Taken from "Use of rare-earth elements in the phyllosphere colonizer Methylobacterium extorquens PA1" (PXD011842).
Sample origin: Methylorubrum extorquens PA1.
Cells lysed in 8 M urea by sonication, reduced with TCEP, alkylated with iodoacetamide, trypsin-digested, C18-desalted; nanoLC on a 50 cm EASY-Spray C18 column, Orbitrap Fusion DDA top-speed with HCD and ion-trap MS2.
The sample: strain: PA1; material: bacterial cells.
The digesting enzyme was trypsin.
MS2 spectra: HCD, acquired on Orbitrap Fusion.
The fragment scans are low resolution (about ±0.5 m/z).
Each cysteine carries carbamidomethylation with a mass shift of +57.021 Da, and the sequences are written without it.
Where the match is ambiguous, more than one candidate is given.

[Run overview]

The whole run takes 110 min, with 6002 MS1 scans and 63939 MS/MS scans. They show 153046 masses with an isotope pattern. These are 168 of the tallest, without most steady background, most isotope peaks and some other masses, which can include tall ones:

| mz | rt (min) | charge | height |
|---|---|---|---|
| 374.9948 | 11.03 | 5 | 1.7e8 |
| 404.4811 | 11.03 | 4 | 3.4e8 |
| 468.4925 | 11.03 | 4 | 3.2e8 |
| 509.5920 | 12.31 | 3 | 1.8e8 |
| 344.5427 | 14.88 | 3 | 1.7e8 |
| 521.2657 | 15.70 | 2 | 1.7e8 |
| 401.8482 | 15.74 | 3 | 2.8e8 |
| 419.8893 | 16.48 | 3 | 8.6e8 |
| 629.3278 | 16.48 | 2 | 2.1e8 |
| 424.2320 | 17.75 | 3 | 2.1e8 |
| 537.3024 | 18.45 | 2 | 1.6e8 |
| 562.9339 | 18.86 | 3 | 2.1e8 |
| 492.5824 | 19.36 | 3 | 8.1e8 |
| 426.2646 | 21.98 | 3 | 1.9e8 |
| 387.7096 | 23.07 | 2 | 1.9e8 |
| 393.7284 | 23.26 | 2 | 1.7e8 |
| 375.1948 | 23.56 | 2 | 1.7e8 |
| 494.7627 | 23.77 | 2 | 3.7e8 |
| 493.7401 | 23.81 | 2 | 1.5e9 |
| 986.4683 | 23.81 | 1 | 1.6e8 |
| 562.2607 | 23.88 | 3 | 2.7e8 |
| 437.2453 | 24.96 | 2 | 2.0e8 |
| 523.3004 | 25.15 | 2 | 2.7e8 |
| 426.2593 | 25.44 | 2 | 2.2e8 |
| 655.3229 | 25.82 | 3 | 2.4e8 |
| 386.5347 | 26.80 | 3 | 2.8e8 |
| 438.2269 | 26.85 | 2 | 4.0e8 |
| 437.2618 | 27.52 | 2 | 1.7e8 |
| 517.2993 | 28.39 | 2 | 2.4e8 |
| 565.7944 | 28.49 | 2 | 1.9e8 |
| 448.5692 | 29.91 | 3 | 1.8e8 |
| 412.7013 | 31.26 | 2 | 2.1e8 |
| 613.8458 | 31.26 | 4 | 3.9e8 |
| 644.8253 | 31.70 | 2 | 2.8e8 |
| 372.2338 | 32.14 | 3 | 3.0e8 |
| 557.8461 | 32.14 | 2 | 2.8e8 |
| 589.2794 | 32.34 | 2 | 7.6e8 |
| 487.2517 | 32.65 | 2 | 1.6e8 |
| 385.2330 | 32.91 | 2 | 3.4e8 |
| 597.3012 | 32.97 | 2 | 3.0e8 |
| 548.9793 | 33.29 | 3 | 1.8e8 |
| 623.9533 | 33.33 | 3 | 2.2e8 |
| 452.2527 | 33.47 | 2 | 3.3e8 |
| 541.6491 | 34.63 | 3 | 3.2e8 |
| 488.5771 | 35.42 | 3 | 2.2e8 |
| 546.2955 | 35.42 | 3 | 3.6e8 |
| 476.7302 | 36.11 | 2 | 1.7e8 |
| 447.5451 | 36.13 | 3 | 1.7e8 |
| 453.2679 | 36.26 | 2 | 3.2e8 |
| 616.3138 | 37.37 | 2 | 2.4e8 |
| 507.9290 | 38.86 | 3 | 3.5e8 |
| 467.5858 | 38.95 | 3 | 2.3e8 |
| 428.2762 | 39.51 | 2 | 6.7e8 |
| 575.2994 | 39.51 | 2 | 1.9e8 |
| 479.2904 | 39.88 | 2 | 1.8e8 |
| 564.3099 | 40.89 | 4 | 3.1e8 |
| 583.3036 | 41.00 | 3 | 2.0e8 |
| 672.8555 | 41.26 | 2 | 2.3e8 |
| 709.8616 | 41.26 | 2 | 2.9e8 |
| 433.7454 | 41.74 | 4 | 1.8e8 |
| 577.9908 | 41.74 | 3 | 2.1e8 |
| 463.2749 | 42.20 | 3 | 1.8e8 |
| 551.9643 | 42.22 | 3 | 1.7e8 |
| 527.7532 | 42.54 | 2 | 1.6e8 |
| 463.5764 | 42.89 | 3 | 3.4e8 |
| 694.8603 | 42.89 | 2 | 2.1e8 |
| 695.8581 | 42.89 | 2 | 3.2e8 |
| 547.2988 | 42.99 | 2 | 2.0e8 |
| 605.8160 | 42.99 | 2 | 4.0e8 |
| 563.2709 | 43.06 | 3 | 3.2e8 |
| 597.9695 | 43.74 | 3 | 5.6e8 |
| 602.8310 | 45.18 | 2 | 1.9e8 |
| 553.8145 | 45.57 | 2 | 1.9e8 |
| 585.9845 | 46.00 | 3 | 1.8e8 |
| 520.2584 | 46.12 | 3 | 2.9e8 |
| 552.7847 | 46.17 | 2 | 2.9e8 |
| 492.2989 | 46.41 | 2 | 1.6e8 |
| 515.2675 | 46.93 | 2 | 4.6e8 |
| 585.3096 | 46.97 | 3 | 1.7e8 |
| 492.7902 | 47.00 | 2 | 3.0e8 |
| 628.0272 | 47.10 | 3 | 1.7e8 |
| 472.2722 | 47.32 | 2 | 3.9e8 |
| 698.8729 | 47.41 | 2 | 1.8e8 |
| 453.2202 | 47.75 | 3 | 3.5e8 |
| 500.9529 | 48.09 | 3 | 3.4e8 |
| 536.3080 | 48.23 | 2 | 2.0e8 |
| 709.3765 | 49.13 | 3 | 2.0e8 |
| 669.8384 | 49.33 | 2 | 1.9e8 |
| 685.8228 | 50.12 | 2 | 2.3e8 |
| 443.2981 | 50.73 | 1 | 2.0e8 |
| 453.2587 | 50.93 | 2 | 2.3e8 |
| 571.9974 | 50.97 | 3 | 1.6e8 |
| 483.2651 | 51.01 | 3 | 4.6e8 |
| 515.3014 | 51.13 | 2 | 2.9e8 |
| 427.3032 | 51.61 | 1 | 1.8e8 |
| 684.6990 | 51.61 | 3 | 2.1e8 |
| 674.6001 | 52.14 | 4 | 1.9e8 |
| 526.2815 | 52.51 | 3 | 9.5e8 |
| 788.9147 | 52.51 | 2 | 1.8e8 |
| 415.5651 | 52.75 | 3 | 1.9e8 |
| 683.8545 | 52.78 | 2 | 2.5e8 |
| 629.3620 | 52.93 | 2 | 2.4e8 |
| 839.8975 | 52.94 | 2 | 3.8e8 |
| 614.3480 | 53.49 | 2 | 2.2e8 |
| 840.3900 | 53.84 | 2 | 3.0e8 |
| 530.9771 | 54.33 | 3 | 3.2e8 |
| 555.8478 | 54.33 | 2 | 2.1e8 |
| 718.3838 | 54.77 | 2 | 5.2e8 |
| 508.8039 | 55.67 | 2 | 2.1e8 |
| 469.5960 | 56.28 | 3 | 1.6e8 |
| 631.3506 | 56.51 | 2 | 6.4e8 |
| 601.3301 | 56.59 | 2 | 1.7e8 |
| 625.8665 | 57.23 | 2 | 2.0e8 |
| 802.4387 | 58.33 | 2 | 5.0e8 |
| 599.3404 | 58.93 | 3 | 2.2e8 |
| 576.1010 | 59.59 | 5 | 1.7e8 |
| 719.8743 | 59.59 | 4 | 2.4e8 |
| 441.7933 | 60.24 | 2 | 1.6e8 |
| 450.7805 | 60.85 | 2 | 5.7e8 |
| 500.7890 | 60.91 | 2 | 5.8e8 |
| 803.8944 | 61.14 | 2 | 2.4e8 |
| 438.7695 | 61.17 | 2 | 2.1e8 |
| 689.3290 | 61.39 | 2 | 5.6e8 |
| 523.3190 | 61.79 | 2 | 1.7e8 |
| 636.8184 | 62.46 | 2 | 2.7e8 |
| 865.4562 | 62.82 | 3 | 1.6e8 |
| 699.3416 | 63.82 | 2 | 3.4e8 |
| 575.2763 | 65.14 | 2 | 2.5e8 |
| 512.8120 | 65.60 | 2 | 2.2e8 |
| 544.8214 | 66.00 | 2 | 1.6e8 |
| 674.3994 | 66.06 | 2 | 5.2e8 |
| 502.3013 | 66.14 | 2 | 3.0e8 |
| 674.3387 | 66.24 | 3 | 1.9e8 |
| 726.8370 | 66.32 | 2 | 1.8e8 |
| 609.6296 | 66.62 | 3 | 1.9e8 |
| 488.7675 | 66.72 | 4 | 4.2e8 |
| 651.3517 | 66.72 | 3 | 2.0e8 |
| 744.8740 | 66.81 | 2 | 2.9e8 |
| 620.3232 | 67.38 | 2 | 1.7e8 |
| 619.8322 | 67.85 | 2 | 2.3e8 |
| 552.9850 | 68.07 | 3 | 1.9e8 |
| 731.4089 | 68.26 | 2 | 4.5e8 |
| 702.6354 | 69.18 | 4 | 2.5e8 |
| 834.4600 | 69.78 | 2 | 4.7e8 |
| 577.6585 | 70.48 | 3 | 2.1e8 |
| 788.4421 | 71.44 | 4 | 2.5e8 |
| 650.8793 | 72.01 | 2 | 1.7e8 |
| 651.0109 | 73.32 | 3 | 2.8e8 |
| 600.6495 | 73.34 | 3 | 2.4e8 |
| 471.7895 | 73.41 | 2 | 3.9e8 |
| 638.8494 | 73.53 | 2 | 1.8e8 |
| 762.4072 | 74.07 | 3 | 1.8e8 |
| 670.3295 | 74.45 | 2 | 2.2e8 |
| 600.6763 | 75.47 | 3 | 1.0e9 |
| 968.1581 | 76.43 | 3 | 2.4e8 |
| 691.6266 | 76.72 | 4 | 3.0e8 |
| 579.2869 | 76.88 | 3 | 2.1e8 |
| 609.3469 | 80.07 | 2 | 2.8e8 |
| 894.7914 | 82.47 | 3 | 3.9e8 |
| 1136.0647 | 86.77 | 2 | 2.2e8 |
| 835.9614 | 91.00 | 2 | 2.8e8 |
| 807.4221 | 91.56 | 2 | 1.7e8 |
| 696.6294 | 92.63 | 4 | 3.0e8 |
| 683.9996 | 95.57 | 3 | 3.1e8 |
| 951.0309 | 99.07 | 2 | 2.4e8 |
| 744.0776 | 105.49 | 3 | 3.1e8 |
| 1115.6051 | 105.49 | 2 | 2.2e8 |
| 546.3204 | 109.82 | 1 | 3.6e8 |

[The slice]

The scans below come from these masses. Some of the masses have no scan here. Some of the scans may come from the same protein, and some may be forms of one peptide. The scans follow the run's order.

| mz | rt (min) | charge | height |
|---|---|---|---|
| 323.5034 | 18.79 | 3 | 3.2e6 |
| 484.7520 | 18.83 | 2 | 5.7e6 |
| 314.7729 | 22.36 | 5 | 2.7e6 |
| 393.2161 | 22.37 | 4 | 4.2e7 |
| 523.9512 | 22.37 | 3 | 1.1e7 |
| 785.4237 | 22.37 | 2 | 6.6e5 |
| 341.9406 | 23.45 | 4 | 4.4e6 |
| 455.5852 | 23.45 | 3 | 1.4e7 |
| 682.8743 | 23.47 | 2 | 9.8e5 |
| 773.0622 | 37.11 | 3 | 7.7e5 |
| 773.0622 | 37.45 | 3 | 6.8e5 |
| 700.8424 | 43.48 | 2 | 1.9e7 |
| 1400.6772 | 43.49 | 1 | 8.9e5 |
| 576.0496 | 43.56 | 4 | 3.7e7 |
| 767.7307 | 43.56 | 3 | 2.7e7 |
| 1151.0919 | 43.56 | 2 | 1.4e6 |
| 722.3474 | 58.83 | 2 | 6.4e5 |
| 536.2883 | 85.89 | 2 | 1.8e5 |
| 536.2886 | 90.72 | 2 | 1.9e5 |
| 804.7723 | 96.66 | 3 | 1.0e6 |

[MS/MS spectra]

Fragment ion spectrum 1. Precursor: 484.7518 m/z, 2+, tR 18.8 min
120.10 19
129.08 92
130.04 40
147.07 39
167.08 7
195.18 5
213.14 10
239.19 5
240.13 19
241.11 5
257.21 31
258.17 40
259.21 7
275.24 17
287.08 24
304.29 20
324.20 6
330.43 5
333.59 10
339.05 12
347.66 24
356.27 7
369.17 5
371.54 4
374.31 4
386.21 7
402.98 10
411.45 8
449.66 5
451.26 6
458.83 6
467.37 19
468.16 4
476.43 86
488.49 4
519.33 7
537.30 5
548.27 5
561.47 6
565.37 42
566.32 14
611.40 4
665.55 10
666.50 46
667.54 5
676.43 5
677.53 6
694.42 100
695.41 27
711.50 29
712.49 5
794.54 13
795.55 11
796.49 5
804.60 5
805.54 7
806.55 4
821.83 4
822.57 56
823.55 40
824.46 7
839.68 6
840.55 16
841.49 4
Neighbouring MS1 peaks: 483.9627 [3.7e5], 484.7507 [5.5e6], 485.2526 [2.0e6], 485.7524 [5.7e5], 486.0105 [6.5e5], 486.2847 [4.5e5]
Candidates, best first:
#1 FRFNEQK | 99%
Fragment assignments: 694.42 = b5 | 129.08 = y1-H2O | 822.57 = b6 | 565.37 = b4 | 147.07 = y1 | 257.21 = y2-H2O | 695.41 = b5 isotope | 287.08 = b2-NH3 | 304.29 = b2 | 275.24 = y2 | 566.32 = b4 isotope | 665.55 = y5 | 333.59 = y5²⁺ | 805.54 = b6-NH3 | 386.21 = y3-H2O | 451.26 = b3 | 676.43 = b5-H2O | 548.27 = b4-NH3 | 806.55 = b6-NH3 isotope

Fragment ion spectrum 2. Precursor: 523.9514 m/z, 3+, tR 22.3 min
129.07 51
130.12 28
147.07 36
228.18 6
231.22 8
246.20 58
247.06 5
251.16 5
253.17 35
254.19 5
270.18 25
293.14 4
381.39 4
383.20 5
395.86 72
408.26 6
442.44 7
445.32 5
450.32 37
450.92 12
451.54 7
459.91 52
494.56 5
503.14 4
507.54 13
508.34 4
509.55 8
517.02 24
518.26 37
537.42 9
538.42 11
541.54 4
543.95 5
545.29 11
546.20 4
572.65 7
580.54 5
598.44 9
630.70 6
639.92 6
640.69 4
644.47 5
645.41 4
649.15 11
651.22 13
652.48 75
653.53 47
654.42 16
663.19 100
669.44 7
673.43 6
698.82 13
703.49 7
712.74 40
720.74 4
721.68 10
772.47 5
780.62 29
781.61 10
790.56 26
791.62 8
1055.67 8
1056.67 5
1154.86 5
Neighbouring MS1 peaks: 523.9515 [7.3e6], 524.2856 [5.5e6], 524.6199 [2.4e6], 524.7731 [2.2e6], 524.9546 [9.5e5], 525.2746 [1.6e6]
Candidates, best first:
#1 LRPGIDKHDYEVK | 99%
Fragment assignments: 663.19 = b11²⁺ | 652.48 = b6 | 395.86 = y6²⁺ | 246.20 = y2 | 129.07 = y1-H2O | 712.74 = b12²⁺ | 450.32 = b8-H2O²⁺ | 518.26 = p-H2O³⁺ | 147.07 = y1 | 780.62 = b7 | 790.56 = y6 | 270.18 = b2 | 517.02 = b9²⁺ | 651.22 = y11²⁺ | 538.42 = y4 | 781.61 = b7 isotope | 537.42 = b5 | 598.44 = b10²⁺ | 791.62 = y6 isotope | 703.49 = b12-H2O²⁺ | 228.18 = y2-H2O | 772.47 = y6-H2O

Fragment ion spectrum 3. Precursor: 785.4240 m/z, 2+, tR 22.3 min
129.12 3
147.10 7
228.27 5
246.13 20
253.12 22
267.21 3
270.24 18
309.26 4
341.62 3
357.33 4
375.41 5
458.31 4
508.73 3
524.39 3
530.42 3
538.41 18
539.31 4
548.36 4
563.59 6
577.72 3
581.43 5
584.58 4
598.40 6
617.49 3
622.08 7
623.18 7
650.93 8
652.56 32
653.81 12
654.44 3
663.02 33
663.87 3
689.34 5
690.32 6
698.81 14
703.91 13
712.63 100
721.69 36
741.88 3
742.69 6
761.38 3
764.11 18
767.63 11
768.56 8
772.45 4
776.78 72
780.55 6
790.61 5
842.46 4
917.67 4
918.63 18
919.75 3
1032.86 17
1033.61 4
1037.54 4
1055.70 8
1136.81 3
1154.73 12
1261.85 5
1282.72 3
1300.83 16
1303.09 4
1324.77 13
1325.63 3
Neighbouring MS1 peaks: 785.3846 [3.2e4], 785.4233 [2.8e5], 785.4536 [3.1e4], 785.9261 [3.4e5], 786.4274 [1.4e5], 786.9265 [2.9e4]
The same neutral mass as scan 2, at another charge and at about the same time. Recurring here: that scan's b7, b11²⁺, b12²⁺, y1, y2, y4, y6 and y11²⁺.
Candidates, best first:
#1 LRPGIDKHDYEVK | 99%
Fragment assignments: 712.63 = b12²⁺ | 776.78 = p-H2O²⁺ | 663.02 = b11²⁺ | 652.56 = b6 | 253.12 = b2-NH3 | 246.13 = y2 | 270.24 = b2 | 918.63 = y7 | 538.41 = y4 | 1032.86 = b9 | 1300.83 = y11 | 1324.77 = b11 | 650.93 = y11²⁺ | 147.10 = y1 | 780.55 = b7 | 228.27 = y2-H2O | 375.41 = y3 | 790.61 = y6 | 539.31 = y4 isotope | 357.33 = y3-H2O | 772.45 = y6-H2O | 917.67 = b8 | 1282.72 = y11-H2O | 919.75 = y7 isotope | 1325.63 = b11 isotope

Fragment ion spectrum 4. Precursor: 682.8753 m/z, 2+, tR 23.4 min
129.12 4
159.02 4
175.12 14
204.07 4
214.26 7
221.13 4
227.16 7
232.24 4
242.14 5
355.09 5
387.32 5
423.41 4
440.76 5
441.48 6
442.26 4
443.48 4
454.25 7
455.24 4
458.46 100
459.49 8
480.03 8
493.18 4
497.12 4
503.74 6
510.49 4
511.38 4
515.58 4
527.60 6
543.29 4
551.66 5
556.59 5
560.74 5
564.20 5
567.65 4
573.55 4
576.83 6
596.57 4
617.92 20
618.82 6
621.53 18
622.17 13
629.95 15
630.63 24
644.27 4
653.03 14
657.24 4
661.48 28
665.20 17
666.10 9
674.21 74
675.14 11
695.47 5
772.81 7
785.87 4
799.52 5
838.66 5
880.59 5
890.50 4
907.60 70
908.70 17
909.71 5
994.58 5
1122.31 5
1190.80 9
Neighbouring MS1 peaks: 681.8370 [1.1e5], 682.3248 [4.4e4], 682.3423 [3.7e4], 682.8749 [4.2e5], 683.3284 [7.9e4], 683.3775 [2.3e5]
Candidates, best first:
#1 GREIAHQDIGLR | 99%
Fragment assignments: 458.46 = y4 | 674.21 = p-H2O²⁺ | 907.60 = b8 | 908.70 = b8 isotope | 175.12 = y1 | 1190.80 = b11 | 459.49 = y4 isotope | 214.26 = b2 | 441.48 = y4-NH3 | 838.66 = y7 | 573.55 = y5 | 510.49 = b5-NH3 | 890.50 = b8-NH3

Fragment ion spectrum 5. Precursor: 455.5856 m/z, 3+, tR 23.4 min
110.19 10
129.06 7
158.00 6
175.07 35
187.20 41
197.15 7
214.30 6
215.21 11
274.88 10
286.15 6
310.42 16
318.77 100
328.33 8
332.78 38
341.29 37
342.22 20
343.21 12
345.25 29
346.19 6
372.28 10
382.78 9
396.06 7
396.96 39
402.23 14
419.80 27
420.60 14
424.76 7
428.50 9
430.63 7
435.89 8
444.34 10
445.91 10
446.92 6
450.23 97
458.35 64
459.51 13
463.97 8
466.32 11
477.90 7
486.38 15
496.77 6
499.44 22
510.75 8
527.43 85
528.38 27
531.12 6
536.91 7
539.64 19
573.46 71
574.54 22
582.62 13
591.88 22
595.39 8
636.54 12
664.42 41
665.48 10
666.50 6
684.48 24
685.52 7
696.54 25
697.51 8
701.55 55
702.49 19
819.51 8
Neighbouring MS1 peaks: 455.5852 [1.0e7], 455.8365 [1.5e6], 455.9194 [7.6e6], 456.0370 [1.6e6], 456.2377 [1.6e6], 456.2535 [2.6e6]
The same neutral mass as scan 4, at another charge and at about the same time. Recurring here: that scan's b2, y1, y4 and y5.
Candidates, best first:
#1 GREIAHQDIGLR | 99%
Fragment assignments: 527.43 = b5 | 573.46 = y5 | 458.35 = y4 | 701.55 = y6 | 664.42 = b6 | 396.96 = b7²⁺ | 332.78 = b6²⁺ | 341.29 = b9³⁺ | 175.07 = y1 | 345.25 = y3 | 528.38 = b5 isotope | 419.80 = y7²⁺ | 574.54 = y5 isotope | 539.64 = b10²⁺ | 702.49 = y6 isotope | 459.51 = y4 isotope | 665.48 = b6 isotope | 110.19 = imm H | 510.75 = b9²⁺ | 328.33 = y3-NH3 | 197.15 = b2-NH3 | 214.30 = b2

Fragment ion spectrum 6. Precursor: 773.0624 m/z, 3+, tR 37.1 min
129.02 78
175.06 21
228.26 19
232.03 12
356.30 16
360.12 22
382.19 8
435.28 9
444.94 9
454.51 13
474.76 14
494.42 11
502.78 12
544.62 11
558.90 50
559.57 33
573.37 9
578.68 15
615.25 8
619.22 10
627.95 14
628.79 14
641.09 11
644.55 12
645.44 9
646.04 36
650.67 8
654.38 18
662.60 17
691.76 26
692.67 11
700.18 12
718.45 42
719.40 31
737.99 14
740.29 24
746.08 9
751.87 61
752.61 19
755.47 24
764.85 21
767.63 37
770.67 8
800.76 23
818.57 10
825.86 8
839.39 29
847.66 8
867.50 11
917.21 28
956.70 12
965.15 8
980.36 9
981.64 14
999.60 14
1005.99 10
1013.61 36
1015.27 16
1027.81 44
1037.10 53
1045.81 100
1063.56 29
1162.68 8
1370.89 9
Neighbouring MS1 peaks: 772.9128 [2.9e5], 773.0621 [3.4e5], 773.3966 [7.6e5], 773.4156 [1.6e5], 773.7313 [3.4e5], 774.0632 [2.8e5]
Candidates, best first:
#1 VKQETQEIAKVESEPM(ox)LEGR | 99%
Fragment assignments: 1045.81 = y18²⁺ | 1027.81 = b9 | 718.45 = y6 | 646.04 = y11²⁺ | 1063.56 = y9 | 917.21 = y16²⁺ | 740.29 = y19³⁺ | 800.76 = b14²⁺ | 175.06 = y1 | 228.26 = b2 | 356.30 = b3 | 578.68 = b10²⁺ | 627.95 = b11²⁺ | 737.99 = y13²⁺ | 981.64 = y17²⁺ | 999.60 = a9 | 956.70 = b8 | 1162.68 = y10 | 615.25 = b16³⁺

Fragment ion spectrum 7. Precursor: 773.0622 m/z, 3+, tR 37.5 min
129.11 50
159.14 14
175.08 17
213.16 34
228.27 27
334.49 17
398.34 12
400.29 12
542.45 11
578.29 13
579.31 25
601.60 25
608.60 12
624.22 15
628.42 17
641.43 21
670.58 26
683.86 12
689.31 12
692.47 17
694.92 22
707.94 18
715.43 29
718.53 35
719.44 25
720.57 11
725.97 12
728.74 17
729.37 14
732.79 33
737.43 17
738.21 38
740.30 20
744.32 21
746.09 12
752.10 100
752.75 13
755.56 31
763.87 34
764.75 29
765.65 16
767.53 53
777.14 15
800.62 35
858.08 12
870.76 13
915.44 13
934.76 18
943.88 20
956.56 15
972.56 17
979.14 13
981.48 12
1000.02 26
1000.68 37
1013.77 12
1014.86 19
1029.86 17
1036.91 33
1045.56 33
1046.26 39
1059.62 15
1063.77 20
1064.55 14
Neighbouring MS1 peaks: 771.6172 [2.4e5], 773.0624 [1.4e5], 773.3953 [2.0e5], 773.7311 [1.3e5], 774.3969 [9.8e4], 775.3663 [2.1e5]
Same precursor as scan 6 and at about the same time. Recurring here: scan 6's b8, b14²⁺, y1, y6, y13²⁺, y17²⁺, y18²⁺ and y19³⁺.
Candidates, best first:
#1 VKQETQEIAKVESEPM(ox)LEGR | 99%
Fragment assignments: 738.21 = y13²⁺ | 718.53 = y6 | 800.62 = b14²⁺ | 1045.56 = y18²⁺ | 228.27 = b2 | 740.30 = y19³⁺ | 175.08 = y1 | 692.47 = b12²⁺ | 956.56 = b8 | 578.29 = b10²⁺ or y15³⁺ | 979.14 = b17²⁺ | 981.48 = y17²⁺

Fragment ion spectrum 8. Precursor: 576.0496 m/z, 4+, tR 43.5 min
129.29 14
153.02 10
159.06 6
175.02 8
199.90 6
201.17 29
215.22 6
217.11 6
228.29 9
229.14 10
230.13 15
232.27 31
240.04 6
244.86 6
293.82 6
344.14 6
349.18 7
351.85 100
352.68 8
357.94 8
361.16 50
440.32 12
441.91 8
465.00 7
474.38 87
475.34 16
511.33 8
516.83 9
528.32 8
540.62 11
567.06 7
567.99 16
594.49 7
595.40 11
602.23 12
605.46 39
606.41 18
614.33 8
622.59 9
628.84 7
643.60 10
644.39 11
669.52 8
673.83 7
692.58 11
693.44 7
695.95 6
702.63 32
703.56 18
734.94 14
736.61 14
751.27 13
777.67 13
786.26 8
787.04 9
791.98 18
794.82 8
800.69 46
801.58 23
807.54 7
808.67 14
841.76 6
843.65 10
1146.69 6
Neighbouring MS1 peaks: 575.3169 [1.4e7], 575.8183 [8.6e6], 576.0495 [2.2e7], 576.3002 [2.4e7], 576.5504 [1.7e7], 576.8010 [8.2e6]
Against scan 7, this peptide measures about 16.00 Da lighter. The peaks in common include that scan's b2, b12²⁺ and b14²⁺. Moved by the same mass, divided by the ion's charge: scan 7's y6 to 702.63, y19³⁺ to 734.94.
Candidates, best first:
#1 VKQETQEIAKVESEPMLEGR | 99%
Fragment assignments: 351.85 = y6²⁺ | 474.38 = y4 | 361.16 = y3 | 800.69 = b14²⁺ | 605.46 = y5 | 702.63 = y6 | 232.27 = y2 | 606.41 = y5 isotope | 703.56 = y6 isotope | 475.34 = y4 isotope | 734.94 = y19³⁺ | 692.58 = b12²⁺ | 843.65 = b7 | 228.29 = b2 | 357.94 = b6²⁺ | 293.82 = b5²⁺ | 1146.69 = y10 | 215.22 = y2-NH3

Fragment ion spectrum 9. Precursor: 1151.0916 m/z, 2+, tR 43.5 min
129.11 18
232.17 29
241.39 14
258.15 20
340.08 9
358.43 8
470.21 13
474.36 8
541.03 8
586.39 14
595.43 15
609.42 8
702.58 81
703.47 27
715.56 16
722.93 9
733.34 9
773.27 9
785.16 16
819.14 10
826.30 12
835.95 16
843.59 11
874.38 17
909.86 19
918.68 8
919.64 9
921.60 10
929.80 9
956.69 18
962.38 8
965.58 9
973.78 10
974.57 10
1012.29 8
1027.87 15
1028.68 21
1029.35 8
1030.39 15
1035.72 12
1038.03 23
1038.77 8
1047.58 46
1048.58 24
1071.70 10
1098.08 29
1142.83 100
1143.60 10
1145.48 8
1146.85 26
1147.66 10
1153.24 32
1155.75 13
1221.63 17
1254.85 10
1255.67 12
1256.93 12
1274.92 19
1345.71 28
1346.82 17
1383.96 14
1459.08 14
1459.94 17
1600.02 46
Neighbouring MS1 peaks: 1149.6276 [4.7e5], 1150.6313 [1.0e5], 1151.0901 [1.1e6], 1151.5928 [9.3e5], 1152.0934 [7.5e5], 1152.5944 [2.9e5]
The same neutral mass as scan 8, in a different charge state and at about the same time. Shared peaks include scan 8's b7, y2, y4, y6 and y10.
Candidates, best first:
#1 VKQETQEIAKVESEPMLEGR | 99%
Fragment assignments: 702.58 = y6 | 1047.58 = y9 | 1600.02 = b14 | 232.17 = y2 | 1345.71 = y12 | 703.47 = y6 isotope | 1146.85 = y10 | 1048.58 = y9 isotope | 1274.92 = y11 | 956.69 = b8 | 1346.82 = y12 isotope | 1027.87 = b9 | 1383.96 = b12 | 1459.08 = y13 | 586.39 = b5 | 1155.75 = b10 | 843.59 = b7 | 1254.85 = b11 | 1147.66 = y10 isotope | 973.78 = y17²⁺ | 918.68 = y8 | 474.36 = y4

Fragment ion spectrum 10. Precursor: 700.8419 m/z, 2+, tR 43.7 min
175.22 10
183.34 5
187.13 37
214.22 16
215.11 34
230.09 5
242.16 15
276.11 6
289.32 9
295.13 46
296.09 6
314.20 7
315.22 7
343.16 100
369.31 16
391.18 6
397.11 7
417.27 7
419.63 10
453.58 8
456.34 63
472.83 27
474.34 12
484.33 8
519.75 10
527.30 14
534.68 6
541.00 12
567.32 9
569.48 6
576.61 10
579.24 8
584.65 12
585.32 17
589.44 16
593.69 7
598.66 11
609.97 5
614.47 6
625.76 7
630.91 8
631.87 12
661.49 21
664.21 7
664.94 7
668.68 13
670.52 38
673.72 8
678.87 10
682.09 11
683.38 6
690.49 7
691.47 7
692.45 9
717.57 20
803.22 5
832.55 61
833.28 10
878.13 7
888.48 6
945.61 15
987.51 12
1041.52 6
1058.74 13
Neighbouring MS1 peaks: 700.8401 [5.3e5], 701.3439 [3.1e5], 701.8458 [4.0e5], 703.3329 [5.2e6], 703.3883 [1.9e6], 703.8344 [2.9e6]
Candidates, best first:
#1 DVQLIDQDGQNR | 99%
Fragment assignments: 343.16 = b3 | 456.34 = b4 | 832.55 = y7 | 187.13 = a2 | 215.11 = b2 | 717.57 = y6 | 589.44 = y5 | 945.61 = y8 | 1058.74 = y9 | 474.34 = y4 | 175.22 = y1 | 289.32 = y2 | 417.27 = y3 | 569.48 = b5 | 1041.52 = y9-NH3

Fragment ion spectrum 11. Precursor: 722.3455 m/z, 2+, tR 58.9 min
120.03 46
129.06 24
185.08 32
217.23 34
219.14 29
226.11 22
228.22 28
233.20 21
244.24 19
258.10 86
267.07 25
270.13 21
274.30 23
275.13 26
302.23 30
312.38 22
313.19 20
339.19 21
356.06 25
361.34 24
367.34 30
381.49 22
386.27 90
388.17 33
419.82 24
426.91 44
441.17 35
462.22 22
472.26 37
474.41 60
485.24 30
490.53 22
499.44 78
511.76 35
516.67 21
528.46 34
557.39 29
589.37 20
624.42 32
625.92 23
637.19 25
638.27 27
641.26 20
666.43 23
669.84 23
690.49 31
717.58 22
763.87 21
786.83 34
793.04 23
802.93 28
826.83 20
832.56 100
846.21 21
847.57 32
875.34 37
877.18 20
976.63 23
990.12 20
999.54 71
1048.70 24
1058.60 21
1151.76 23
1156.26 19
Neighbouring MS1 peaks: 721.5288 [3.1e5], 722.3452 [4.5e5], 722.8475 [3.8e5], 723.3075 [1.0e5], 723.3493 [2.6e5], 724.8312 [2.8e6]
Compared with scan 10, this peptide measures about 43.01 Da heavier. Shared peaks include that scan's y4, y5, y6, y7 and y9. Moved by the same mass: scan 10's b3 to 386.27, b4 to 499.44.
Candidates, best first:
#1 (carb)-DVQLIDQDGQNR | 85%
Fragment assignments: 832.56 = y7 | 386.27 = b3 | 499.44 = b4 | 474.41 = y4 | 717.58 = y6 | 1058.60 = y9 | 589.37 = y5

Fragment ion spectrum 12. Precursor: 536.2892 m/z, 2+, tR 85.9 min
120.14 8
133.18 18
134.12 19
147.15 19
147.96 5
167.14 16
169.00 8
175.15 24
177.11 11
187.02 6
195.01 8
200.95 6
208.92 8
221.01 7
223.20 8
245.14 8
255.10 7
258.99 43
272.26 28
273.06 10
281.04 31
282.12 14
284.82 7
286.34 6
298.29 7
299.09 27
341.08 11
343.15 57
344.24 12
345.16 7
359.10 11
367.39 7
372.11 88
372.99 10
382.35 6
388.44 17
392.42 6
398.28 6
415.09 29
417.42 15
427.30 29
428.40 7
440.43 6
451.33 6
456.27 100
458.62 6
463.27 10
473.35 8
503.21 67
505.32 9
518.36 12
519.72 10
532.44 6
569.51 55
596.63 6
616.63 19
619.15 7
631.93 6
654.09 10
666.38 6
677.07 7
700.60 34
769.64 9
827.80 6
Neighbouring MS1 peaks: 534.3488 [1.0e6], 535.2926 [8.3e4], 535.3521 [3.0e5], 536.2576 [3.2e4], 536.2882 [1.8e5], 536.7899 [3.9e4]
Candidates, best first:
#1 (pyro)-QM(ox)IMILAPR | 99%
Fragment assignments: 456.27 = y4 | 372.11 = b3 | 503.21 = b4 | 343.15 = y3 | 569.51 = y5 | 258.99 = b2 | 700.60 = y6 | 272.26 = y2 | 175.15 = y1 | 372.99 = b3 isotope | 255.10 = y2-NH3

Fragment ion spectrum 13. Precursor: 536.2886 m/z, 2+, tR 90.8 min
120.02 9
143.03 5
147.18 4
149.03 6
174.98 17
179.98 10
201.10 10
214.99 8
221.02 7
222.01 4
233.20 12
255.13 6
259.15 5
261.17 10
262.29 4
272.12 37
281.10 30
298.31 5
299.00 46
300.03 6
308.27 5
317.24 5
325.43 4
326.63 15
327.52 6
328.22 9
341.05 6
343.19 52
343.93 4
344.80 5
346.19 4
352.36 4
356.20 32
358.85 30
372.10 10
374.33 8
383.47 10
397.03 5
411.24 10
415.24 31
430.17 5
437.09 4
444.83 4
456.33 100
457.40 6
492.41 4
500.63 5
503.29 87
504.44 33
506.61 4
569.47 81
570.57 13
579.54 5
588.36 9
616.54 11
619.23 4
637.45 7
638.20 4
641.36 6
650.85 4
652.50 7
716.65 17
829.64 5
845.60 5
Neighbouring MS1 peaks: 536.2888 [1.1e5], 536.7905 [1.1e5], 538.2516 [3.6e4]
The same precursor as scan 12, but 5 min later. A modification may sit on another residue here, which would move the fragments between the two sites. Recurring here: scan 12's b4, y1, y2, y3, y4 and y5.
Candidates, best first:
#1 (pyro)-QMIM(ox)ILAPR | 99%
Fragment assignments: 456.33 = y4 | 503.29 = b4 | 569.47 = y5 | 343.19 = y3 | 272.12 = y2 | 504.44 = b4 isotope | 356.20 = b3 | 415.24 = y7²⁺ | 358.85 = y6²⁺ | 716.65 = y6 | 174.98 = y1 | 570.57 = y5 isotope | 616.54 = b5 | 328.22 = a3 | 588.36 = a5 | 214.99 = a2 | 457.40 = y4 isotope | 255.13 = y2-NH3 | 829.64 = y7

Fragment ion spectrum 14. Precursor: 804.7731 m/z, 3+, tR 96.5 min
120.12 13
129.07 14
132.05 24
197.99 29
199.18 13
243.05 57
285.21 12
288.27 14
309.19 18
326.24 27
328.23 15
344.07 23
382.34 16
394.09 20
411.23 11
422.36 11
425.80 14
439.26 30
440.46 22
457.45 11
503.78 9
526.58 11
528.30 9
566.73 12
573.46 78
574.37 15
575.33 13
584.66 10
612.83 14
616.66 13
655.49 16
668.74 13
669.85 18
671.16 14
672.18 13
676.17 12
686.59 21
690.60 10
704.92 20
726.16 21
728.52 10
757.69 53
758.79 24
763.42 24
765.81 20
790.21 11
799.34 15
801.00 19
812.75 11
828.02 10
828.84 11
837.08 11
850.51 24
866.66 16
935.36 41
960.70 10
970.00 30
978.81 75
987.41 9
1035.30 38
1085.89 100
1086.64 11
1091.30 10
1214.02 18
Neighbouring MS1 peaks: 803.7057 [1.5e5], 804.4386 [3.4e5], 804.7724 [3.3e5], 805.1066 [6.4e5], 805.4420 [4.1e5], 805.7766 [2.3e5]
Candidates, best first: no confident match

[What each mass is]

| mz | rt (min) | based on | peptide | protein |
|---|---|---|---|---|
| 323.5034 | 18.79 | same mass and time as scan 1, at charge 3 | FRFNEQK | infC |
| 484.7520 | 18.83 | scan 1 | FRFNEQK | infC |
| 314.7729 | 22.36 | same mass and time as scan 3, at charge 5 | LRPGIDKHDYEVK | infC |
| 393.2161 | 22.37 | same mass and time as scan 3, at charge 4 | LRPGIDKHDYEVK | infC |
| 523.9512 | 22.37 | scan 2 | LRPGIDKHDYEVK | infC |
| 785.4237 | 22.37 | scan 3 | LRPGIDKHDYEVK | infC |
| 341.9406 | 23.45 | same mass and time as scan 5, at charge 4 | GREIAHQDIGLR | infC |
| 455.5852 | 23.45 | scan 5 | GREIAHQDIGLR | infC |
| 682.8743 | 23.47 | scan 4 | GREIAHQDIGLR | infC |
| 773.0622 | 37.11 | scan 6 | VKQETQEIAKVESEPM(ox)LEGR | infC |
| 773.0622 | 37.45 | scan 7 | VKQETQEIAKVESEPM(ox)LEGR | infC |
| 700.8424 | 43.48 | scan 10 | DVQLIDQDGQNR | infC |
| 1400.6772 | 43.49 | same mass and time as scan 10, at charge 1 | DVQLIDQDGQNR | infC |
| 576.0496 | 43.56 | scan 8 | VKQETQEIAKVESEPMLEGR | infC |
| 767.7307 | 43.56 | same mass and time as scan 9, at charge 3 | VKQETQEIAKVESEPMLEGR | infC |
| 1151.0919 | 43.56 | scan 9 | VKQETQEIAKVESEPMLEGR | infC |
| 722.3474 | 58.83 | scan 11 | (carb)-DVQLIDQDGQNR | infC |
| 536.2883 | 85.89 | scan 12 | (pyro)-QM(ox)IMILAPR | infC |
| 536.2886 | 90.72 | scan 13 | (pyro)-QMIM(ox)ILAPR | infC |
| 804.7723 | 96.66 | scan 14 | unknown | - |

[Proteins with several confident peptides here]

- Scans 1, 2, 3, 4, 5, 6, 7, 8, 9, 10, 11, 12 and 13: 6 peptides of Translation initiation factor IF-3 (infC, B7KV98, Methylorubrum extorquens). These scans cover residues 20-31, 70-76, 95-107, 129-140 and 145-173 of its 173 residues.